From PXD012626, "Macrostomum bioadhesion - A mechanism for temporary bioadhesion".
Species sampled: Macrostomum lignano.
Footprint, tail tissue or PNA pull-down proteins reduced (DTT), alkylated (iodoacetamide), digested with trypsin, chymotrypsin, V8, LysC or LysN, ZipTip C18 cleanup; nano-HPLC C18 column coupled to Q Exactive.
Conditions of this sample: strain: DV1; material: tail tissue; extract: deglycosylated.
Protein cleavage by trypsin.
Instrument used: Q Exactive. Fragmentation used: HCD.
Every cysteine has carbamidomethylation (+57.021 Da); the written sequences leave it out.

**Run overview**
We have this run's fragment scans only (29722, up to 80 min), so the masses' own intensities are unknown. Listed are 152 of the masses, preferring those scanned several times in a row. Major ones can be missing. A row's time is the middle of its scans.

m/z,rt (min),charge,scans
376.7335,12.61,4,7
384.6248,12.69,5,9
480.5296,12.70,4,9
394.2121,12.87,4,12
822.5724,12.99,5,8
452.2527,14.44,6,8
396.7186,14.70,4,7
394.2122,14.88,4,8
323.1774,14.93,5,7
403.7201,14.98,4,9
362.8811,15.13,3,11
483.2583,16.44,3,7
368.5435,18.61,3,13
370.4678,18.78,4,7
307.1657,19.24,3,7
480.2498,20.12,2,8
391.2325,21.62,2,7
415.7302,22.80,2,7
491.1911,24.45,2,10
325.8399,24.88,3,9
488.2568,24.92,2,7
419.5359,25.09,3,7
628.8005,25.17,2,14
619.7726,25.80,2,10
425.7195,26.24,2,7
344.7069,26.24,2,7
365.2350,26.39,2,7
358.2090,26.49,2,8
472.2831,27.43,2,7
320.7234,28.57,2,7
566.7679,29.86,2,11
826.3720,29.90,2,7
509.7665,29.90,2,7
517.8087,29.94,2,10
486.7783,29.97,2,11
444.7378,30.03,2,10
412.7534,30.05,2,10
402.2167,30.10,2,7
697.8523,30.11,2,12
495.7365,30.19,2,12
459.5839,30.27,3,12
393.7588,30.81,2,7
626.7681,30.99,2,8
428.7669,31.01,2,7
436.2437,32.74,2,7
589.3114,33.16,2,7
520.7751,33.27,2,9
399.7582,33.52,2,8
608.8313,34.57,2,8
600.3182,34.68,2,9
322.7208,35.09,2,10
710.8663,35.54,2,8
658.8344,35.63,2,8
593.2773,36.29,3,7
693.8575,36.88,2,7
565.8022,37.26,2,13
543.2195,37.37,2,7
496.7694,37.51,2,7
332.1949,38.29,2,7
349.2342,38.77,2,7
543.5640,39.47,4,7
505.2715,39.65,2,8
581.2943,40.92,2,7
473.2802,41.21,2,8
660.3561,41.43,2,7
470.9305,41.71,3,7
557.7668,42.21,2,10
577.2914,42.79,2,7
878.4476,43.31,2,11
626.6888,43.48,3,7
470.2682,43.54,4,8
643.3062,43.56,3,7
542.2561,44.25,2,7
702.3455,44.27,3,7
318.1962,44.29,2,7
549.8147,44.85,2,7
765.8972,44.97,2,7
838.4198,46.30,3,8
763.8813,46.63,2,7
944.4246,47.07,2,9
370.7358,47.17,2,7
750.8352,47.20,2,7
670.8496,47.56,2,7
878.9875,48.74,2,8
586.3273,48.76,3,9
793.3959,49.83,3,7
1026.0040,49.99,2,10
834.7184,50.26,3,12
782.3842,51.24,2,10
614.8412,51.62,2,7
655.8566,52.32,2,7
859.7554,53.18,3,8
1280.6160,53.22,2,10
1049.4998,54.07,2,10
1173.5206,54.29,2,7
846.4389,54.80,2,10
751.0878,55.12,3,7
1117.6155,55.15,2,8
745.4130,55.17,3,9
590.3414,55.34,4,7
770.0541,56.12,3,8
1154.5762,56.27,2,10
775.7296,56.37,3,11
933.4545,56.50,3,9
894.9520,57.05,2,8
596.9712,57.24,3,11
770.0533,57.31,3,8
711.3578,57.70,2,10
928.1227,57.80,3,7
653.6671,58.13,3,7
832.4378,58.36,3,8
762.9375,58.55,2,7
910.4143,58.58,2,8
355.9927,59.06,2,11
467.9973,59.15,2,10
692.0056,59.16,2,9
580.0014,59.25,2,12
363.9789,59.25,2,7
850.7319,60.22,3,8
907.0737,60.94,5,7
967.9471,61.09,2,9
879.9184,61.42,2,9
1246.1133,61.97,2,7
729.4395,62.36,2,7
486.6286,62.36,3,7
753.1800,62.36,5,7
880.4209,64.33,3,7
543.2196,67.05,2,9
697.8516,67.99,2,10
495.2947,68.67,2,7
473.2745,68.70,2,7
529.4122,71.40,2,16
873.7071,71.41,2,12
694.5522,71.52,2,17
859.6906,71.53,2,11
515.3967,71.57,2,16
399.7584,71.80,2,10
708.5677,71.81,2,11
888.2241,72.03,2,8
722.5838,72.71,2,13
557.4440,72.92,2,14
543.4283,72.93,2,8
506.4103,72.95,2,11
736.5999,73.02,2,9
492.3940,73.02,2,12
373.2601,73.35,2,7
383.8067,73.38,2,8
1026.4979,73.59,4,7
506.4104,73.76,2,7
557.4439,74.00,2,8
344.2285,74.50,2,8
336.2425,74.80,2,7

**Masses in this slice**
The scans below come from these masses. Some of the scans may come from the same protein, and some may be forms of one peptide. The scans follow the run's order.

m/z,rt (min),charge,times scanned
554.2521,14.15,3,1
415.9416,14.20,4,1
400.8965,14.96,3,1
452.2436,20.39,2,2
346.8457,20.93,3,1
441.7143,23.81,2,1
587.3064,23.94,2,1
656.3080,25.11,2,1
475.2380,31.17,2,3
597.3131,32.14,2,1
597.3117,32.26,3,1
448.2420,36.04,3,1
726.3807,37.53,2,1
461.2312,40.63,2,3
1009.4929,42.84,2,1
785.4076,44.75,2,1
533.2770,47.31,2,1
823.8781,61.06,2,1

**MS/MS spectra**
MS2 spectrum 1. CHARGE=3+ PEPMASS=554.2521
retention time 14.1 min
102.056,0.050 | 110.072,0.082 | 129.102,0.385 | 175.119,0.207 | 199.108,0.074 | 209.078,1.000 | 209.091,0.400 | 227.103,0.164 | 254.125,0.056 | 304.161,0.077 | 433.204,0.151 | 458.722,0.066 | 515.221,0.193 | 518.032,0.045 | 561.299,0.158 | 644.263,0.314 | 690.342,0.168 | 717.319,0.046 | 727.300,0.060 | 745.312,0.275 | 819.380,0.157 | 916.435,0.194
Leading candidate: NREDETPEEKEER
Posterior probability: 99%
From: FERM domain-containing protein (BOX15_Mlig007165g1, A0A267DQC6)
Annotated peaks:
209.091	int(PE-H2O)
644.263	b5
745.312	b6
175.119	y1
916.435	y7
515.221	b4
690.342	y5
227.103	int(PE)
561.299	y4
819.380	y6
433.204	y3
304.161	y2
199.108	int(TP)
458.722	y7(2+)
727.300	b6-H2O
254.125	b2-NH3
102.056	imm. E
717.319	a6

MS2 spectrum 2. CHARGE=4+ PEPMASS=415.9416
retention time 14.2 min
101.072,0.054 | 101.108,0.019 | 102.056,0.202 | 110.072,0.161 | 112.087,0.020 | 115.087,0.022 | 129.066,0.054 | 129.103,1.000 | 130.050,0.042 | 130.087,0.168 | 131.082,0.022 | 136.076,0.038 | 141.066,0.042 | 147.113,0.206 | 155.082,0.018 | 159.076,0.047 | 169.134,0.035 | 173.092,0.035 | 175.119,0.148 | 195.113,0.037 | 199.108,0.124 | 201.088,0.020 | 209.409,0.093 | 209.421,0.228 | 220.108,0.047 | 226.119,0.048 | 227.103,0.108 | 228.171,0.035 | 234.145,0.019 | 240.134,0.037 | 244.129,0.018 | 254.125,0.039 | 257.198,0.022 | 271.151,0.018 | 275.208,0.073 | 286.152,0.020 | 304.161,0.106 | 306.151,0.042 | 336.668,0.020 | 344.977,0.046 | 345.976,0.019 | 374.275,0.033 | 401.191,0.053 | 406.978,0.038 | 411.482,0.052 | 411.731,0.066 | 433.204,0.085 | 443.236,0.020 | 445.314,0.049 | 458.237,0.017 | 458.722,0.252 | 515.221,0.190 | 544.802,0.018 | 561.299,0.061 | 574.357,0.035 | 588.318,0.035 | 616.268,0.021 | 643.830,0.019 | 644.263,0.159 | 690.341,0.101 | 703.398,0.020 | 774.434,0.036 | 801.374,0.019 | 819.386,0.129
Same neutral mass as scan 1, at another charge and at about the same time. The peaks in common include scan 1's b5, y1, y2, y3, y4, y5, y6 and y7(2+).
Leading candidate: NREDETPEEKEER
Posterior probability: 99%
From: FERM domain-containing protein (BOX15_Mlig007165g1, A0A267DQC6)
Annotated peaks:
458.722	y7(2+)
102.056	imm. E
515.221	b4
644.263	b5
175.119	y1
819.386	y6
304.161	y2
690.341	y5
433.204	y3
561.299	y4
401.191	y6-H2O(2+)
306.151	y7(3+)
254.125	b2-NH3
616.268	a5
336.668	y5-H2O(2+)
286.152	y2-H2O
112.087	imm. R-NH3
101.108	imm. K
801.374	y6-H2O
271.151	b2

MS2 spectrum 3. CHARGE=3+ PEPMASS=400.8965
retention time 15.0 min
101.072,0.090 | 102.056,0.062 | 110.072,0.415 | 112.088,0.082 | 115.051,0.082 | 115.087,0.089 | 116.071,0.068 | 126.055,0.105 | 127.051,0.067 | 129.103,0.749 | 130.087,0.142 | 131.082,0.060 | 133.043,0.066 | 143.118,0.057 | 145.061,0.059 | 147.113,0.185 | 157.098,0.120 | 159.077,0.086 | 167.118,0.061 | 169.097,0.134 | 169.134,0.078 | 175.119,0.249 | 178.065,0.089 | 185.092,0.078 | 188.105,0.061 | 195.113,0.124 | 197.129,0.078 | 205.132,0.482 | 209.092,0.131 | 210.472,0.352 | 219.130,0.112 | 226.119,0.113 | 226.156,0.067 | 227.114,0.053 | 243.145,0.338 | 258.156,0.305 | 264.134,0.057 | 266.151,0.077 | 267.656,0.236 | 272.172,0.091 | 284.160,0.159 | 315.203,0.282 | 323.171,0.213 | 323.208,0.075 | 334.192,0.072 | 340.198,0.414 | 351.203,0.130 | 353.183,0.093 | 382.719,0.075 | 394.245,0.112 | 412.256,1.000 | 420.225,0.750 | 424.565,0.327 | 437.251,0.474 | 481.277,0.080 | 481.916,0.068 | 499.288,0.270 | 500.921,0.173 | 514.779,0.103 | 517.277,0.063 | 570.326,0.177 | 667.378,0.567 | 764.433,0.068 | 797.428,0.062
Leading candidate: NKPPPPASPPAK
Posterior probability: 99%
From: Mitochondrial proton/calcium exchanger protein (A0A1I8GZ24)
Annotated peaks:
412.256	y4
420.225	b4-NH3
129.103	y1-H2O
667.378	y7
437.251	b4
340.198	b3
243.145	b2
315.203	y3
499.288	y5
267.656	b5(2+)
323.171	b3-NH3
147.113	y1
570.326	y6
130.087	y1-NH3
169.097	int(PA)
195.113	int(PP)
157.098	int(SP-CO)
226.119	b2-NH3
219.130	b4(2+)
394.245	y4-H2O
353.183	int(PPAS)
159.077	int(AS)
481.277	y5-H2O
185.092	int(SP)
266.151	int(PPA)
323.208	int(KPP)
382.719	y8(2+)
334.192	y7(2+)
764.433	y8
226.156	int(KP)
517.277	b5-NH3
167.118	int(PP-CO)
131.082	int(AS-CO)

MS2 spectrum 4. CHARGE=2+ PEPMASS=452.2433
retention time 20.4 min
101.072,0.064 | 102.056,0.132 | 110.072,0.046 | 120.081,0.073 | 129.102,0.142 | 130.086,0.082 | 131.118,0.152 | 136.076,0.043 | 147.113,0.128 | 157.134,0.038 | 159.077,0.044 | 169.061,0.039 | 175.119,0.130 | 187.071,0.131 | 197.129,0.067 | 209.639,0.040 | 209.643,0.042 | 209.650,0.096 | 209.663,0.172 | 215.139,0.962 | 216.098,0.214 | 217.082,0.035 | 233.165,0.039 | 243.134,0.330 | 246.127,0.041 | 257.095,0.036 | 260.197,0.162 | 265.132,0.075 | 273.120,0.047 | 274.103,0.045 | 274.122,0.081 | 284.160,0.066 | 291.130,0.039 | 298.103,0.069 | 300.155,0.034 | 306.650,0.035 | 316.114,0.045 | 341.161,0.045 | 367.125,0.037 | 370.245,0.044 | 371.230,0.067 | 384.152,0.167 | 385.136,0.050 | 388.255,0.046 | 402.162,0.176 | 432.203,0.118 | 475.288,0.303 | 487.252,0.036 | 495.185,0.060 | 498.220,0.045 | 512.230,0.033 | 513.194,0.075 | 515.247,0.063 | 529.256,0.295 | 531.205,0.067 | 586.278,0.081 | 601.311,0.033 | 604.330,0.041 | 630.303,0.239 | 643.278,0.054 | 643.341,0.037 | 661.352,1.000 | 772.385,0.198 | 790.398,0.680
Leading candidate: IEGESQIK
Posterior probability: 99%
From: ADF-H domain-containing protein (BOX15_Mlig024657g1, A0A267G9N6)
Annotated peaks:
661.352	y6
215.139	a2
790.398	y7
243.134	b2
475.288	y4
216.098	int(SQ)
772.385	y7-H2O
402.162	int(GESQ)
260.197	y2
129.102	y1-H2O
102.056	imm. E
187.071	int(EG)
147.113	y1
130.086	y1-NH3
298.103	int(EGE-H2O)
371.230	y3-NH3
101.072	imm. Q
388.255	y3
498.220	b5-H2O
274.103	int(GES)
316.114	int(EGE)
159.077	int(EG-CO)
370.245	y3-H2O
604.330	y5
169.061	int(EG-H2O)
643.341	y6-H2O
217.082	int(ES)
300.155	b3

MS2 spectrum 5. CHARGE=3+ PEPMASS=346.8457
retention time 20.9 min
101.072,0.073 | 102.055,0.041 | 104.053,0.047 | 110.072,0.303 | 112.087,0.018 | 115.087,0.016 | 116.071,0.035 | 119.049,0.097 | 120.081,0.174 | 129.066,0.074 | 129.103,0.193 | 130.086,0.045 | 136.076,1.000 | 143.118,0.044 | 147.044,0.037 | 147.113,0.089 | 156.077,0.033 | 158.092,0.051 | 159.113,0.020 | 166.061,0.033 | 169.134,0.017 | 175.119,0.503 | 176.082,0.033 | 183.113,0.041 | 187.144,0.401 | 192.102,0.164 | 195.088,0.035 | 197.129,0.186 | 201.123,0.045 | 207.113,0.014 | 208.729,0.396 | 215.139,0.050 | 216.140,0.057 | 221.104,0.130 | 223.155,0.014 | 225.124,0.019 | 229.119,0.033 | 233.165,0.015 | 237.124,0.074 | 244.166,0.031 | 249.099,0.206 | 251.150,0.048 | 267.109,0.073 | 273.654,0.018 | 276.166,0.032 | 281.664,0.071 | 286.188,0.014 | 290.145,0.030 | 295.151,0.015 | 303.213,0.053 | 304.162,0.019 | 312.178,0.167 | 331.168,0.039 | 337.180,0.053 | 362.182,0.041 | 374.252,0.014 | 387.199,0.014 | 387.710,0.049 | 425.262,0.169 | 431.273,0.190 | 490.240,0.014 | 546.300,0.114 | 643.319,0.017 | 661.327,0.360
Leading candidate: YTLDDGAKR
Posterior probability: 99%
From: ADF-H domain-containing protein (BOX15_Mlig024657g1, A0A267G9N6)
Annotated peaks:
136.076	imm. Y
175.119	y1
661.327	y6
431.273	y4
546.300	y5
237.124	a2
216.140	y4(2+)
303.213	y2
158.092	y1-NH3
387.710	y7(2+)
331.168	y6(2+)
112.087	imm. R-NH3
273.654	y5(2+)
643.319	y6-H2O
374.252	y3
286.188	y2-NH3

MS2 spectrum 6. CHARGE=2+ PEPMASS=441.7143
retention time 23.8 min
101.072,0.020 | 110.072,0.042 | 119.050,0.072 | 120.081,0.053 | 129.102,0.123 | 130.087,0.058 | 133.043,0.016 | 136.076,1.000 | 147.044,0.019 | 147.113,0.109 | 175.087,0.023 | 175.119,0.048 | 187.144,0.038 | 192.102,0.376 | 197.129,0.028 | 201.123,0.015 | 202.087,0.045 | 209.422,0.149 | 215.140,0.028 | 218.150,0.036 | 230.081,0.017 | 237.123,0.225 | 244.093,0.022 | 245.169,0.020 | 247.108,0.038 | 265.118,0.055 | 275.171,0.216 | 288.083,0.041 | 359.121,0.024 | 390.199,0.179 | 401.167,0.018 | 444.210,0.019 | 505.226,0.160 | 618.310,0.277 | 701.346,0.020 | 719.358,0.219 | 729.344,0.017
Relative to scan 5, this peptide measures about 156.10 Da lighter. Moved by the same mass: that scan's y2 to 147.113 (y1 here), y3 to 218.150 (y2 here), y4 to 275.171 (y3 here), y5 to 390.199 (y4 here), y6 to 505.226 (y5 here).
Leading candidate: YTLDDGAK
Posterior probability: 99%
From: ADF-H domain-containing protein (BOX15_Mlig024657g1, A0A267G9N6)
Annotated peaks:
136.076	imm. Y
618.310	y6
237.123	a2
719.358	y7
275.171	y3
390.199	y4
505.226	y5
129.102	y1-H2O
147.113	y1
130.087	y1-NH3
265.118	b2
288.083	int(DDG)
187.144	int(TL-CO)
247.108	b2-H2O
218.150	y2
197.129	int(TL-H2O)
215.140	int(TL)
359.121	int(DDGA)
244.093	int(DGA)
701.346	y7-H2O
401.167	int(LDDG)
201.123	y2-NH3

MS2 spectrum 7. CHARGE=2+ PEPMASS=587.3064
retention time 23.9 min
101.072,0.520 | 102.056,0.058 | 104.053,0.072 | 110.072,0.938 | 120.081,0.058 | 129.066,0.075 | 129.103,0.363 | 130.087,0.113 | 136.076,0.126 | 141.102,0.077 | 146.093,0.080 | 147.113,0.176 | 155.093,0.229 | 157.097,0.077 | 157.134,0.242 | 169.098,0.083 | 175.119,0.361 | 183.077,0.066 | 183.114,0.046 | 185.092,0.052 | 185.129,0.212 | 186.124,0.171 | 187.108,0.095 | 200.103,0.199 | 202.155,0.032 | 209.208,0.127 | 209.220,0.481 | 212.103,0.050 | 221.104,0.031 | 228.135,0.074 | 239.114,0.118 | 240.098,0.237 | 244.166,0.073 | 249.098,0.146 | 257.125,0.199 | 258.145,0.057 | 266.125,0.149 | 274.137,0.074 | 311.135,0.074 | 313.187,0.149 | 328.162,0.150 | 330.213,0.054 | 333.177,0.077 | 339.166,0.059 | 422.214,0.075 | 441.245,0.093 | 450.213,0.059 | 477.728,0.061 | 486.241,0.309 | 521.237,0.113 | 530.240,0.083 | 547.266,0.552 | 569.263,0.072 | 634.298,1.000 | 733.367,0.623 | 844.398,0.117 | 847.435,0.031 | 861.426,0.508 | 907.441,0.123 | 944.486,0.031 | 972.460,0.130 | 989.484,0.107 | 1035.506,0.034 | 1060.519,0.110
Leading candidate: IAQQVSPSGMR
Posterior probability: 99%
From: Uncharacterized protein (BOX15_Mlig033710g1, A0A267GBR5)
Annotated peaks:
634.298	y6
733.367	y7
547.266	y5
101.072	imm. Q
861.426	y8
175.119	y1
486.241	y9-H2O(2+)
157.134	a2
185.129	b2
257.125	int(QQ)
200.103	int(AQ)
328.162	int(AQQ)
313.187	b3
972.460	y9-NH3
844.398	y8-NH3
1060.519	y10
989.484	y9
187.108	int(VS)
441.245	b4
169.098	int(VS-H2O)
530.240	y5-NH3
157.097	int(SP-CO)
422.214	y8-H2O(2+)
274.137	y5(2+)
228.135	int(QV)
104.053	imm. M
450.213	y4
185.092	int(SP)

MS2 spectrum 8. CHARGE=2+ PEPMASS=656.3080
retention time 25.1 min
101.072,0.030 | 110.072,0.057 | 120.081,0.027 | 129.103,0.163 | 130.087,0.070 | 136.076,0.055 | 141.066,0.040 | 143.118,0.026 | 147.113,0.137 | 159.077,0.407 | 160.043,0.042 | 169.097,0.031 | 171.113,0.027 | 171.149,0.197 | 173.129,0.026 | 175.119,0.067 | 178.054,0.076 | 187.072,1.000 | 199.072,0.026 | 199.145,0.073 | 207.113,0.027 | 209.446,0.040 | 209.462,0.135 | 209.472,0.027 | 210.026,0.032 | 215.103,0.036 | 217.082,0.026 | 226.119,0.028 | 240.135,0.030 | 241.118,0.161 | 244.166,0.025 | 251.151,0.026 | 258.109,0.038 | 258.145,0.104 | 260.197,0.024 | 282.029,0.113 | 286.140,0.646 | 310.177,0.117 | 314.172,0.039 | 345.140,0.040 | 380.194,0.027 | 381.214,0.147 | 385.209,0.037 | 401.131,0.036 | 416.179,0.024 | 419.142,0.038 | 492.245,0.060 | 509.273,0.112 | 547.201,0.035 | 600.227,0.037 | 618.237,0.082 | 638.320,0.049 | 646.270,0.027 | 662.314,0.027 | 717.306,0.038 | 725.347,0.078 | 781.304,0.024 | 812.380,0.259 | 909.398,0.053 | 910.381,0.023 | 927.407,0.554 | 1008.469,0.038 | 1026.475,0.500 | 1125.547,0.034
Leading candidate: DAVVDSSEQAYK
Posterior probability: 99%
From: 14-3-3 domain-containing protein (BOX15_Mlig006670g2, A0A267FLW5)
Annotated peaks:
187.072	b2
286.140	b3
927.407	y8
1026.475	y9
159.077	a2
812.380	y7
171.149	int(VV-CO)
129.103	y1-H2O
381.214	y3
147.113	y1
310.177	y2
509.273	y4
258.145	a3
725.347	y6
199.145	int(VV)
130.087	y1-NH3
492.245	y4-NH3
136.076	imm. Y
909.398	y8-H2O
638.320	y5
345.140	int(SEQ)
314.172	int(VVD)
419.142	int(DSSE)
258.109	int(EQ)
1008.469	y9-H2O
385.209	b4
215.103	int(VD)
1125.547	y10
101.072	imm. Q
171.113	int(AV)
143.118	int(AV-CO)
217.082	int(SE)
199.072	int(SE-H2O)
416.179	int(SEQA)
910.381	y8-NH3

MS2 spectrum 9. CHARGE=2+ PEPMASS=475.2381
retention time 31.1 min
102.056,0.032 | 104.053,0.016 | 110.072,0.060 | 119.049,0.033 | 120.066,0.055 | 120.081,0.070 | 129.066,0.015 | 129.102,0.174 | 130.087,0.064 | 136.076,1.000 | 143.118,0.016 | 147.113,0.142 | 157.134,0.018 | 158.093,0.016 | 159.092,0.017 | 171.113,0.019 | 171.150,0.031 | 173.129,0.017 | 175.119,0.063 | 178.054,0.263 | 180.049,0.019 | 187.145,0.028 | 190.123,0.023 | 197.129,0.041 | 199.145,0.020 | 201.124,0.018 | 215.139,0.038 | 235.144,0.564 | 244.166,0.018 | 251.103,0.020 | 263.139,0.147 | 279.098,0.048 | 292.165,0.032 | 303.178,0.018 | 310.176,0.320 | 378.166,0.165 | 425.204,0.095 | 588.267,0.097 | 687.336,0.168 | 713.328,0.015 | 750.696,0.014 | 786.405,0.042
Leading candidate: YVVYDYK
Posterior probability: 99%
From: ADF-H domain-containing protein (BOX15_Mlig024657g1, A0A267G9N6)
Annotated peaks:
136.076	imm. Y
235.144	a2
310.176	y2
129.102	y1-H2O
687.336	y5
378.166	int(VYD)
263.139	b2
147.113	y1
588.267	y4
425.204	y3
130.087	y1-NH3
279.098	int(YD)
786.405	y6
292.165	y2-H2O
171.150	int(VV-CO)
251.103	int(YD-CO)
199.145	int(VV)

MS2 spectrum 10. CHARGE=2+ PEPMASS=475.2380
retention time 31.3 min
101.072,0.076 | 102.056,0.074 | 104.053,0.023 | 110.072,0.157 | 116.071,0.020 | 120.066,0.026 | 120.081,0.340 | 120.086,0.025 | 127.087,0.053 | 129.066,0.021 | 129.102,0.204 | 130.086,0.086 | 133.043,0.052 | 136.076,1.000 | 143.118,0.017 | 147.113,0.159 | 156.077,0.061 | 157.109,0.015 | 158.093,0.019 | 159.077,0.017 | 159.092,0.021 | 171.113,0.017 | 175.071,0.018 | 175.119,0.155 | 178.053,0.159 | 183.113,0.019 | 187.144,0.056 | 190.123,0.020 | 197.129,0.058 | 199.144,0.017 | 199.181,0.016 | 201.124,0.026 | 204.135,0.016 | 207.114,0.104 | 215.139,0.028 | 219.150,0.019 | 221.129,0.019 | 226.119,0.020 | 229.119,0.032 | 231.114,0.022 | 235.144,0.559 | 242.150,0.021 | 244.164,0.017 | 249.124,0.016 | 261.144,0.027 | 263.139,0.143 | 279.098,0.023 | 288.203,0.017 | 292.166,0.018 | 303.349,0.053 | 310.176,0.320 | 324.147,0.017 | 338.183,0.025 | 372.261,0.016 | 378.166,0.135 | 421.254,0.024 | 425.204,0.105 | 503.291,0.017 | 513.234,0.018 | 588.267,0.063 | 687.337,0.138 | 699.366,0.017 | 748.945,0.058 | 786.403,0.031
The same precursor as scan 9 and at about the same time. The peaks in common include that scan's b2, y1, y2, y3, y4, y5 and y6.
Leading candidate: YVVYDYK
Posterior probability: 99%
From: ADF-H domain-containing protein (BOX15_Mlig024657g1, A0A267G9N6)
Annotated peaks:
136.076	imm. Y
235.144	a2
310.176	y2
129.102	y1-H2O
147.113	y1
263.139	b2
687.337	y5
378.166	int(VYD)
425.204	y3
130.086	y1-NH3
588.267	y4
786.403	y6
279.098	int(YD)
292.166	y2-H2O
199.144	int(VV)

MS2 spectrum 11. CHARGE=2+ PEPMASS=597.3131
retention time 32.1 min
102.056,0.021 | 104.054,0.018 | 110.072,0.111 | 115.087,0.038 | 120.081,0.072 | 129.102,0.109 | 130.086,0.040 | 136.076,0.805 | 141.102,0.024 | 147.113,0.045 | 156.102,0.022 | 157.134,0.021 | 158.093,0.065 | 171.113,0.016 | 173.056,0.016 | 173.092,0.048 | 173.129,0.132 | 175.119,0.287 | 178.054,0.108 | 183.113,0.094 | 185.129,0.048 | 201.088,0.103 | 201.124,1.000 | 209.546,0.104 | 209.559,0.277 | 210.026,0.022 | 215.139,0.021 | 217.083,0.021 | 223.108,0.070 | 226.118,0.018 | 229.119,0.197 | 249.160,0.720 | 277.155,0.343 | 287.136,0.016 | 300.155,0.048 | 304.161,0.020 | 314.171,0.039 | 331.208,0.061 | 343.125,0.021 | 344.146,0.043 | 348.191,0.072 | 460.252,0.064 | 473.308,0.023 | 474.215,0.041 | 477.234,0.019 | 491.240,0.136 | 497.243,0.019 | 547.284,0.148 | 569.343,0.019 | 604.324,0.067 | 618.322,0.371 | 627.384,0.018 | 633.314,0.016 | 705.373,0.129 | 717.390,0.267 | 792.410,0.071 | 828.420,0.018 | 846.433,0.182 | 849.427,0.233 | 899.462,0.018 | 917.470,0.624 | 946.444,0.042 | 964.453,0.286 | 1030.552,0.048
Leading candidate: YLAEVASGVER
Posterior probability: 99%
From: 14-3-3 domain-containing protein (BOX15_Mlig006670g2, A0A267FLW5)
Annotated peaks:
136.076	imm. Y
249.160	a2
917.470	y9
618.322	y6
277.155	b2
175.119	y1
717.390	y7
846.433	y8
547.284	y5
201.088	int(AE)
348.191	b3
158.093	y1-NH3
460.252	y4
1030.552	y10
185.129	int(LA)
173.092	int(AE-CO)
300.155	int(AEV)
314.171	int(LAE)
157.134	int(LA-CO)
102.056	imm. E
304.161	y2
477.234	b4
899.462	y9-H2O
828.420	y8-H2O
287.136	y2-NH3
171.113	int(VA)
Likely also present: DLDGSTICGVR [z=2] - b2 229.119, y3 331.208, b3 344.146, y4 491.240, y5 604.324, y6 705.373, y8 849.427, y9 964.453

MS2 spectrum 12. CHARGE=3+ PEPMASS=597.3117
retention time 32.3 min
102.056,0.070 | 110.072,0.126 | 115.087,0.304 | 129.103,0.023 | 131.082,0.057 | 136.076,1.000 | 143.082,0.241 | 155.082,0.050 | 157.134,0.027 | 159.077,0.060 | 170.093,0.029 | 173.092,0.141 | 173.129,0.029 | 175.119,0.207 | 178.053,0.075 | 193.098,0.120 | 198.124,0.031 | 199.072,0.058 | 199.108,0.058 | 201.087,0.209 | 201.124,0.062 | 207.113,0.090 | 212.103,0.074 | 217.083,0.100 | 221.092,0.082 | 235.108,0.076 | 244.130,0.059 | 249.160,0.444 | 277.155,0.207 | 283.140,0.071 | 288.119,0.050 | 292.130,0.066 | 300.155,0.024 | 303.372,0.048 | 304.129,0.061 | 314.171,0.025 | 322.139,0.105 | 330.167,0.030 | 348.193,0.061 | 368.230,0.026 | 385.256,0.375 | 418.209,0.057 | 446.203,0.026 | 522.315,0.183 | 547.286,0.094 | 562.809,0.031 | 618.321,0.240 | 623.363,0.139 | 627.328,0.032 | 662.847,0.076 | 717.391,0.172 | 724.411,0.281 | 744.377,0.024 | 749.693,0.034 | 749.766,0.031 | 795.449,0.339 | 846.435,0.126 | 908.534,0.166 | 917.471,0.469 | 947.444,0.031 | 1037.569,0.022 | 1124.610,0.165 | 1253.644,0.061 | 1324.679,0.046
Leading candidate: AATGYAESELATTHPIR selected as M+2
Posterior probability: 90%
From: 14-3-3 domain-containing protein (BOX15_Mlig006670g2, A0A267FLW5)
Annotated peaks:
136.076	imm. Y
385.256	y3
795.449	y7
115.087	a2
724.411	y6
143.082	b2
618.321	y11-H2O(2+)
201.087	int(AE)
175.119	y1
522.315	y4
908.534	y8
1124.610	y10
173.092	int(AT)
623.363	y5
110.072	imm. H
193.098	int(GY-CO)
322.139	int(TGY)
217.083	int(ES)
207.113	int(YA-CO)
221.092	int(GY)
662.847	y12(2+)
235.108	int(YA)
283.140	b4-H2O
102.056	imm. E
292.130	int(GYA)
1253.644	y11
304.129	int(TGY-H2O)
159.077	int(TG)
244.130	b3
199.072	int(ES-H2O)
131.082	int(TG-CO)
155.082	int(AT-H2O)
288.119	int(AES)
1324.679	y12
627.328	y11(2+)
562.809	y10(2+)
330.167	int(SEL)
368.230	y3-NH3
446.203	b5-H2O
314.171	int(ELA)
744.377	y13(2+)
1037.569	y9

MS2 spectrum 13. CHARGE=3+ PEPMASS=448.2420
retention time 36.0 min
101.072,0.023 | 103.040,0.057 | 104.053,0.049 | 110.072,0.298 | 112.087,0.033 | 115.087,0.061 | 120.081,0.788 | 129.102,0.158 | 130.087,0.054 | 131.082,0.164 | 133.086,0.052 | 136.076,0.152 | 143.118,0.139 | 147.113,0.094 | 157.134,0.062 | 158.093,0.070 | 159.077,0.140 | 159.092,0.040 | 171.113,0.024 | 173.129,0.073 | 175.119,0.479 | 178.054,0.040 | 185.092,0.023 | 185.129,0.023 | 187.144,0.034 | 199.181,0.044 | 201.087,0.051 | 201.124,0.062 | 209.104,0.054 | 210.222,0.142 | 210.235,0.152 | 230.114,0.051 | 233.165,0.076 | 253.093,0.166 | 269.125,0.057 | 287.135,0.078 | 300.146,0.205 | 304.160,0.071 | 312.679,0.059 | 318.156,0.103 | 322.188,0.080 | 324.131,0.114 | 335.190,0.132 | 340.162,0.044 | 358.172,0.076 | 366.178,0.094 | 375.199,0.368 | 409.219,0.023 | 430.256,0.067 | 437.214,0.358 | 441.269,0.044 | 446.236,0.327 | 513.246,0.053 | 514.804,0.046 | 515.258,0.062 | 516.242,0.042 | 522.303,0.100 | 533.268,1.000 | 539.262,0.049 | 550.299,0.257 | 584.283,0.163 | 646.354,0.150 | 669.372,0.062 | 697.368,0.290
Leading candidate: LAHDIFISAAER
Posterior probability: 99%
From: Uncharacterized protein (BOX15_Mlig015406g1, A0A267DXZ1)
Annotated peaks:
533.268	y5
120.081	imm. F
175.119	y1
375.199	y3
437.214	b4
446.236	y4
110.072	imm. H
697.368	b6
550.299	b5
253.093	int(HD)
131.082	int(SA-CO)
646.354	y6
159.077	int(SA)
324.131	int(AHD)
522.303	a5
366.178	int(HDI)
322.188	b3
287.135	y2-NH3
358.172	y3-NH3
173.129	int(IS-CO)
304.160	y2
158.093	y1-NH3
201.124	int(IS)
515.258	y5-H2O
669.372	a6
157.134	a2
209.104	int(AH)
513.246	int(HDIF)
201.087	int(AE)
230.114	int(SAA)
516.242	y5-NH3
112.087	imm. R-NH3
409.219	a4
185.129	b2

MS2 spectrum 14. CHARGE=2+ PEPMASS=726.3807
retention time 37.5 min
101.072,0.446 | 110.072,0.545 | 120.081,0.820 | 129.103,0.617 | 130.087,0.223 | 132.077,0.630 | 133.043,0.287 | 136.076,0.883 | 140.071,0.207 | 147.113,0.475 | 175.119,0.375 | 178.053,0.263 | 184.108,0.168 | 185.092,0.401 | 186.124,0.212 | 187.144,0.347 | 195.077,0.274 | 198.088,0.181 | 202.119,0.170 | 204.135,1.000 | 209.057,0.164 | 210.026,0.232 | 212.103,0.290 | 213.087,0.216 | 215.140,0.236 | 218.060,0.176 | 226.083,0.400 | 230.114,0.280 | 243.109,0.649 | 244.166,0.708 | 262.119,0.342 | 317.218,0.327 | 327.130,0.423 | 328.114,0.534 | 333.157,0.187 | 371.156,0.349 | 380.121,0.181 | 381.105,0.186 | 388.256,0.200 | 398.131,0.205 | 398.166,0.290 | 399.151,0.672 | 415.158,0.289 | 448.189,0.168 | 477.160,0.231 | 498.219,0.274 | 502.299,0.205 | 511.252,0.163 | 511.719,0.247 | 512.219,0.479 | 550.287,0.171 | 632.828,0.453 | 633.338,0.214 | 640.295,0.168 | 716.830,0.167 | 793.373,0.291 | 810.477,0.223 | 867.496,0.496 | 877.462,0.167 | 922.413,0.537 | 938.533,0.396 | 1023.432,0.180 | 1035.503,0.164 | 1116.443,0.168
Leading candidate: NQGDVAGPGDLALPK
Posterior probability: 99%
From: Uncharacterized protein (BOX15_Mlig015406g1, A0A267DXZ1)
Annotated peaks:
244.166	y2
243.109	b2
129.103	y1-H2O
867.496	y9
147.113	y1
101.072	imm. Q
226.083	b2-NH3
938.533	y10
415.158	b4
810.477	y8
130.087	y1-NH3
398.131	b4-NH3

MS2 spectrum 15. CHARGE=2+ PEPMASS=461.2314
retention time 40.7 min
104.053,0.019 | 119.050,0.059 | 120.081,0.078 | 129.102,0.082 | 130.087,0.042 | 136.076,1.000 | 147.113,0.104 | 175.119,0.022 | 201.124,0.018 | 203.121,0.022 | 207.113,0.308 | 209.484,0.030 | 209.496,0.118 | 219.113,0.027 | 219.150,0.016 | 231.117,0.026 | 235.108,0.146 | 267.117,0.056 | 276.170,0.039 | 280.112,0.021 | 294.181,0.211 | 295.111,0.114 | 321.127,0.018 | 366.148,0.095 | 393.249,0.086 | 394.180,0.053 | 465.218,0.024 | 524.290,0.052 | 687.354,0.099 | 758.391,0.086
Leading candidate: YAYMVFK
Posterior probability: 99%
From: ADF-H domain-containing protein (BOX15_Mlig024657g1, A0A267G9N6)
Annotated peaks:
136.076	imm. Y
207.113	a2
294.181	y2
235.108	b2
295.111	int(YM)
147.113	y1
687.354	y5
366.148	int(AYM)
758.391	y6
393.249	y3
129.102	y1-H2O
120.081	imm. F
267.117	int(YM-CO)
394.180	int(YMV)
524.290	y4
130.087	y1-NH3
276.170	y2-H2O
231.117	int(MV)
465.218	int(AYMV)
203.121	int(MV-CO)
104.053	imm. M

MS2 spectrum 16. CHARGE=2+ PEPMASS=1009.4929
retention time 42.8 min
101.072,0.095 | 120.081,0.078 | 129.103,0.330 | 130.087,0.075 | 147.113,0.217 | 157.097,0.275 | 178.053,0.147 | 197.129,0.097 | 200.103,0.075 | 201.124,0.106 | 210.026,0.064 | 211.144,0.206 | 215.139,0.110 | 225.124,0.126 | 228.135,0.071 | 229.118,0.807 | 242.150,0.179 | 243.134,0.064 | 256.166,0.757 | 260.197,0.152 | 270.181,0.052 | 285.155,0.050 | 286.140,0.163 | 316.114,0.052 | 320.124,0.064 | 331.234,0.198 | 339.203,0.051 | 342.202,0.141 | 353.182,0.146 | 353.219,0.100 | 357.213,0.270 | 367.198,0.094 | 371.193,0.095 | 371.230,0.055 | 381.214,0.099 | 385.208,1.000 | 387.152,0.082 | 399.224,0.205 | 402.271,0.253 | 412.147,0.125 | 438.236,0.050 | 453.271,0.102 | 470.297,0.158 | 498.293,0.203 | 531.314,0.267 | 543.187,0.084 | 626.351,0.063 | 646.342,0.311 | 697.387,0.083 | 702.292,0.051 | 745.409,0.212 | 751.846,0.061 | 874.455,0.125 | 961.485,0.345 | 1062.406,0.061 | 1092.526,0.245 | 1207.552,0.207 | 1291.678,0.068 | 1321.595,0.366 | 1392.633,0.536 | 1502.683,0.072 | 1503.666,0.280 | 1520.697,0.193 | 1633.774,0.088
Leading candidate: GVVEIQANDMSEVDEAAIK
Posterior probability: 99%
From: ADF-H domain-containing protein (BOX15_Mlig024657g1, A0A267G9N6)
Annotated peaks:
385.208	b4
229.118	int(VE)
256.166	b3
1392.633	y13
1321.595	y12
961.485	y9
129.103	a2
646.342	y6
1503.666	y14-NH3
157.097	b2
357.213	a4
531.314	y5
402.271	y4
1092.526	y10
147.113	y1
745.409	y7
1207.552	y11
498.293	b5
331.234	y3
1520.697	y14
242.150	int(IQ)
470.297	a5
260.197	y2
353.182	int(EIQ-H2O)
342.202	int(VEI)
225.124	int(EI-H2O)
874.455	y8
215.139	int(EI-CO)
201.124	int(VE-CO)
371.193	int(EIQ)
101.072	imm. Q
367.198	b4-H2O
1633.774	y15
697.387	b7
387.152	int(DEAA)
200.103	int(QA)
130.087	y1-NH3
1502.683	y14-H2O
243.134	int(EI)
626.351	b6
751.846	y14-H2O(2+)
316.114	int(DEA)

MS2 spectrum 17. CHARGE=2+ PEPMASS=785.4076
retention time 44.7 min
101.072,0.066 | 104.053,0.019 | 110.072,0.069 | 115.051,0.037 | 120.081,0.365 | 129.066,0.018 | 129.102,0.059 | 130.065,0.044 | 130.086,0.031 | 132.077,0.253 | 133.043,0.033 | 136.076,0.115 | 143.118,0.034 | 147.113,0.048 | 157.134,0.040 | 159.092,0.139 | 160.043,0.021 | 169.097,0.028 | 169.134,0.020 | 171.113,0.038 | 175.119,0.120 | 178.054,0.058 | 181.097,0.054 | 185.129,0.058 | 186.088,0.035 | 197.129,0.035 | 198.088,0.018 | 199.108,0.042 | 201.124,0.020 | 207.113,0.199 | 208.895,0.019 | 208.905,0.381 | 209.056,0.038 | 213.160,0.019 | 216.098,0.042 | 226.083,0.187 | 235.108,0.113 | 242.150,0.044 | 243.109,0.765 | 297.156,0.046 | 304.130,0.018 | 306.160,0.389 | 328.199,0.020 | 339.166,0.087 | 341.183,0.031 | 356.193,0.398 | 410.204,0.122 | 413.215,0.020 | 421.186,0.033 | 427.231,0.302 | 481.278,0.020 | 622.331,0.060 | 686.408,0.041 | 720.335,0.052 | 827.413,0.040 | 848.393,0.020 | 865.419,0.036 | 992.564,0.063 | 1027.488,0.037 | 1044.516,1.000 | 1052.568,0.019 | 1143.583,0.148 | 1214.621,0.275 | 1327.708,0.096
Leading candidate: NQIAVPVQGLEDMR
Posterior probability: 99%
From: Uncharacterized protein (BOX15_Mlig033710g1, A0A267GBR5)
Annotated peaks:
1044.516	y9
243.109	b2
356.193	b3
306.160	y2
427.231	b4
1214.621	y11
226.083	b2-NH3
1143.583	y10
410.204	b4-NH3
175.119	y1
1327.708	y12
339.166	b3-NH3
101.072	imm. Q
185.129	int(IA)
720.335	y6
242.150	int(QI)
157.134	int(IA-CO)
171.113	int(AV)
1027.488	y9-NH3
197.129	int(VP)
186.088	int(QG)
143.118	int(AV-CO)
421.186	y3
169.134	int(VP-CO)
328.199	a3
848.393	y7
104.053	imm. M

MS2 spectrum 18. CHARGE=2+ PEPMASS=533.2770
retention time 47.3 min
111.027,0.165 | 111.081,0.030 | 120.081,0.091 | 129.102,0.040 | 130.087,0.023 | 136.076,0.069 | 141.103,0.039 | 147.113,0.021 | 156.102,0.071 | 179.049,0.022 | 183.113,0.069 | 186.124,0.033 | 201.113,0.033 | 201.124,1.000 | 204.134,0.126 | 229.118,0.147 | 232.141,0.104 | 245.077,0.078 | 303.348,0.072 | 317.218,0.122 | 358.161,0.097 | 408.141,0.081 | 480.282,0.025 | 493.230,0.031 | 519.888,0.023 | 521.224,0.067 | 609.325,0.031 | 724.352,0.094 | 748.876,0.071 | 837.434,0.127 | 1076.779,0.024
Leading candidate: DILDEYIGK
Posterior probability: 99%
From: Uncharacterized protein (BOX15_Mlig033710g1, A0A267GBR5)
Annotated peaks:
201.124	a2
229.118	b2
837.434	y7
204.134	y2
317.218	y3
358.161	int(LDE)
724.352	y6
408.141	int(DEY)
245.077	int(DE)
136.076	imm. Y
521.224	int(LDEY)
129.102	y1-H2O
186.124	y2-H2O
609.325	y5
480.282	y4
130.087	y1-NH3
147.113	y1

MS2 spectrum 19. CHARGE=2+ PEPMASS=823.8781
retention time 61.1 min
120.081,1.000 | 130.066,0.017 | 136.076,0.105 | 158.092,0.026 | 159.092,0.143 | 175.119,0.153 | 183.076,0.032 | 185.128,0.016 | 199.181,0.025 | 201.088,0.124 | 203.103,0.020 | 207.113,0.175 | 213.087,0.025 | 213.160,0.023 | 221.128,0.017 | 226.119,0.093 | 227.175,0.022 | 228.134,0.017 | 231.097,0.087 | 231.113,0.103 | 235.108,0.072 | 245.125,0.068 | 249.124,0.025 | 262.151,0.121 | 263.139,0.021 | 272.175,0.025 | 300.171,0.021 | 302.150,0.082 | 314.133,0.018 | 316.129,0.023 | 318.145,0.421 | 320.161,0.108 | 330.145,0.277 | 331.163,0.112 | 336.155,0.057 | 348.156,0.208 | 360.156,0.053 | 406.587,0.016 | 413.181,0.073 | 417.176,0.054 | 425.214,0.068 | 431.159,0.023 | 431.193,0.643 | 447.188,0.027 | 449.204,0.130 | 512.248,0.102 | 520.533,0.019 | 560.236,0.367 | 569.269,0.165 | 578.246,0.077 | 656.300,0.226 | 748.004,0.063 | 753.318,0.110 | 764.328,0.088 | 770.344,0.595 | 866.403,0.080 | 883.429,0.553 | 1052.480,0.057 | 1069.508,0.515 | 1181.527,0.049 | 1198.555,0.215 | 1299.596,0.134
Leading candidate: [Acetyl]-ASFTEWLNSGSYSR
Posterior probability: 99%
From: 14-3-3 domain-containing protein (BOX15_Mlig006670g2, A0A267FLW5)
Annotated peaks:
120.081	imm. F
431.193	b4-H2O
770.344	y7
883.429	y8
1069.508	y9
318.145	int(SFT-H2O)
560.236	b5-H2O
330.145	b3-H2O
656.300	y6
1198.555	y10
348.156	b3
207.113	int(SF-CO)
569.269	y5
175.119	y1
159.092	imm. W
1299.596	y11
449.204	b4
201.088	b2
262.151	y2
753.318	y7-NH3
320.161	a3
136.076	imm. Y
231.113	int(FT-H2O)
512.248	y4
764.328	b6
231.097	int(TE)
866.403	y8-NH3
578.246	b5
235.108	int(SF)
425.214	y3
245.125	y2-NH3
336.155	int(SFT)
1052.480	y9-NH3
417.176	int(TEW)
1181.527	y10-NH3
183.076	b2-H2O
158.092	y1-NH3
213.087	int(TE-H2O)
272.175	int(WL-CO)
249.124	int(FT)
316.129	int(EW)
300.171	int(WL)
203.103	int(TE-CO)
228.134	int(LN)
221.128	int(FT-CO)

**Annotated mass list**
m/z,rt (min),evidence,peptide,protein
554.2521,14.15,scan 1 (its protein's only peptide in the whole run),NREDETPEEKEER,FERM domain-containing protein (A0A267DQC6) (rests on one peptide)
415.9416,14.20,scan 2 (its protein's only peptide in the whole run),NREDETPEEKEER,FERM domain-containing protein (A0A267DQC6) (rests on one peptide)
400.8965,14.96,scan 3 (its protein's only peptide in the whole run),NKPPPPASPPAK,Mitochondrial proton/calcium exchanger protein (A0A1I8GZ24) (rests on one peptide)
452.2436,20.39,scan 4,IEGESQIK,ADF-H domain-containing protein (A0A267G9N6)
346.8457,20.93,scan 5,YTLDDGAKR,ADF-H domain-containing protein (A0A267G9N6)
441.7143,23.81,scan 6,YTLDDGAK,ADF-H domain-containing protein (A0A267G9N6)
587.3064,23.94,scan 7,IAQQVSPSGMR,Uncharacterized protein (A0A267GBR5)
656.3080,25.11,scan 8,DAVVDSSEQAYK,14-3-3 domain-containing protein (A0A267FLW5)
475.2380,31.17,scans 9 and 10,YVVYDYK,ADF-H domain-containing protein (A0A267G9N6)
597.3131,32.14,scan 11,YLAEVASGVER,14-3-3 domain-containing protein (A0A267FLW5)
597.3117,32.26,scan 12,AATGYAESELATTHPIR selected as M+2,14-3-3 domain-containing protein (A0A267FLW5)
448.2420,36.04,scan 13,LAHDIFISAAER,Uncharacterized protein (A0A267DXZ1)
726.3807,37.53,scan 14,NQGDVAGPGDLALPK,Uncharacterized protein (A0A267DXZ1)
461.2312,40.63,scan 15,YAYMVFK,ADF-H domain-containing protein (A0A267G9N6)
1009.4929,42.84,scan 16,GVVEIQANDMSEVDEAAIK,ADF-H domain-containing protein (A0A267G9N6)
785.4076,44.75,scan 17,NQIAVPVQGLEDMR,Uncharacterized protein (A0A267GBR5)
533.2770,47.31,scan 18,DILDEYIGK,Uncharacterized protein (A0A267GBR5)
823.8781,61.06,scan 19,[Acetyl]-ASFTEWLNSGSYSR,14-3-3 domain-containing protein (A0A267FLW5)

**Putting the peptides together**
- Scans 4, 5, 6, 9, 10, 15 and 16: 6 peptides of ADF-H domain-containing protein (BOX15_Mlig024657g1, A0A267G9N6). These scans cover residues 25-39, 63-78 and 112-130 of its 137 residues.
- Scans 7, 17 and 18: 3 peptides of Uncharacterized protein (BOX15_Mlig033710g1, A0A267GBR5). These scans cover residues 125-149 and 222-230 of its 247 residues.
- Scans 8, 11, 12 and 19: 4 peptides of 14-3-3 domain-containing protein (BOX15_Mlig006670g2, A0A267FLW5). These scans cover residues 2-15 and 144-183 of its 265 residues.
- Scans 13 and 14: 2 peptides of Uncharacterized protein (BOX15_Mlig015406g1, A0A267DXZ1). These scans cover residues 182-196 and 202-213 of its 241 residues.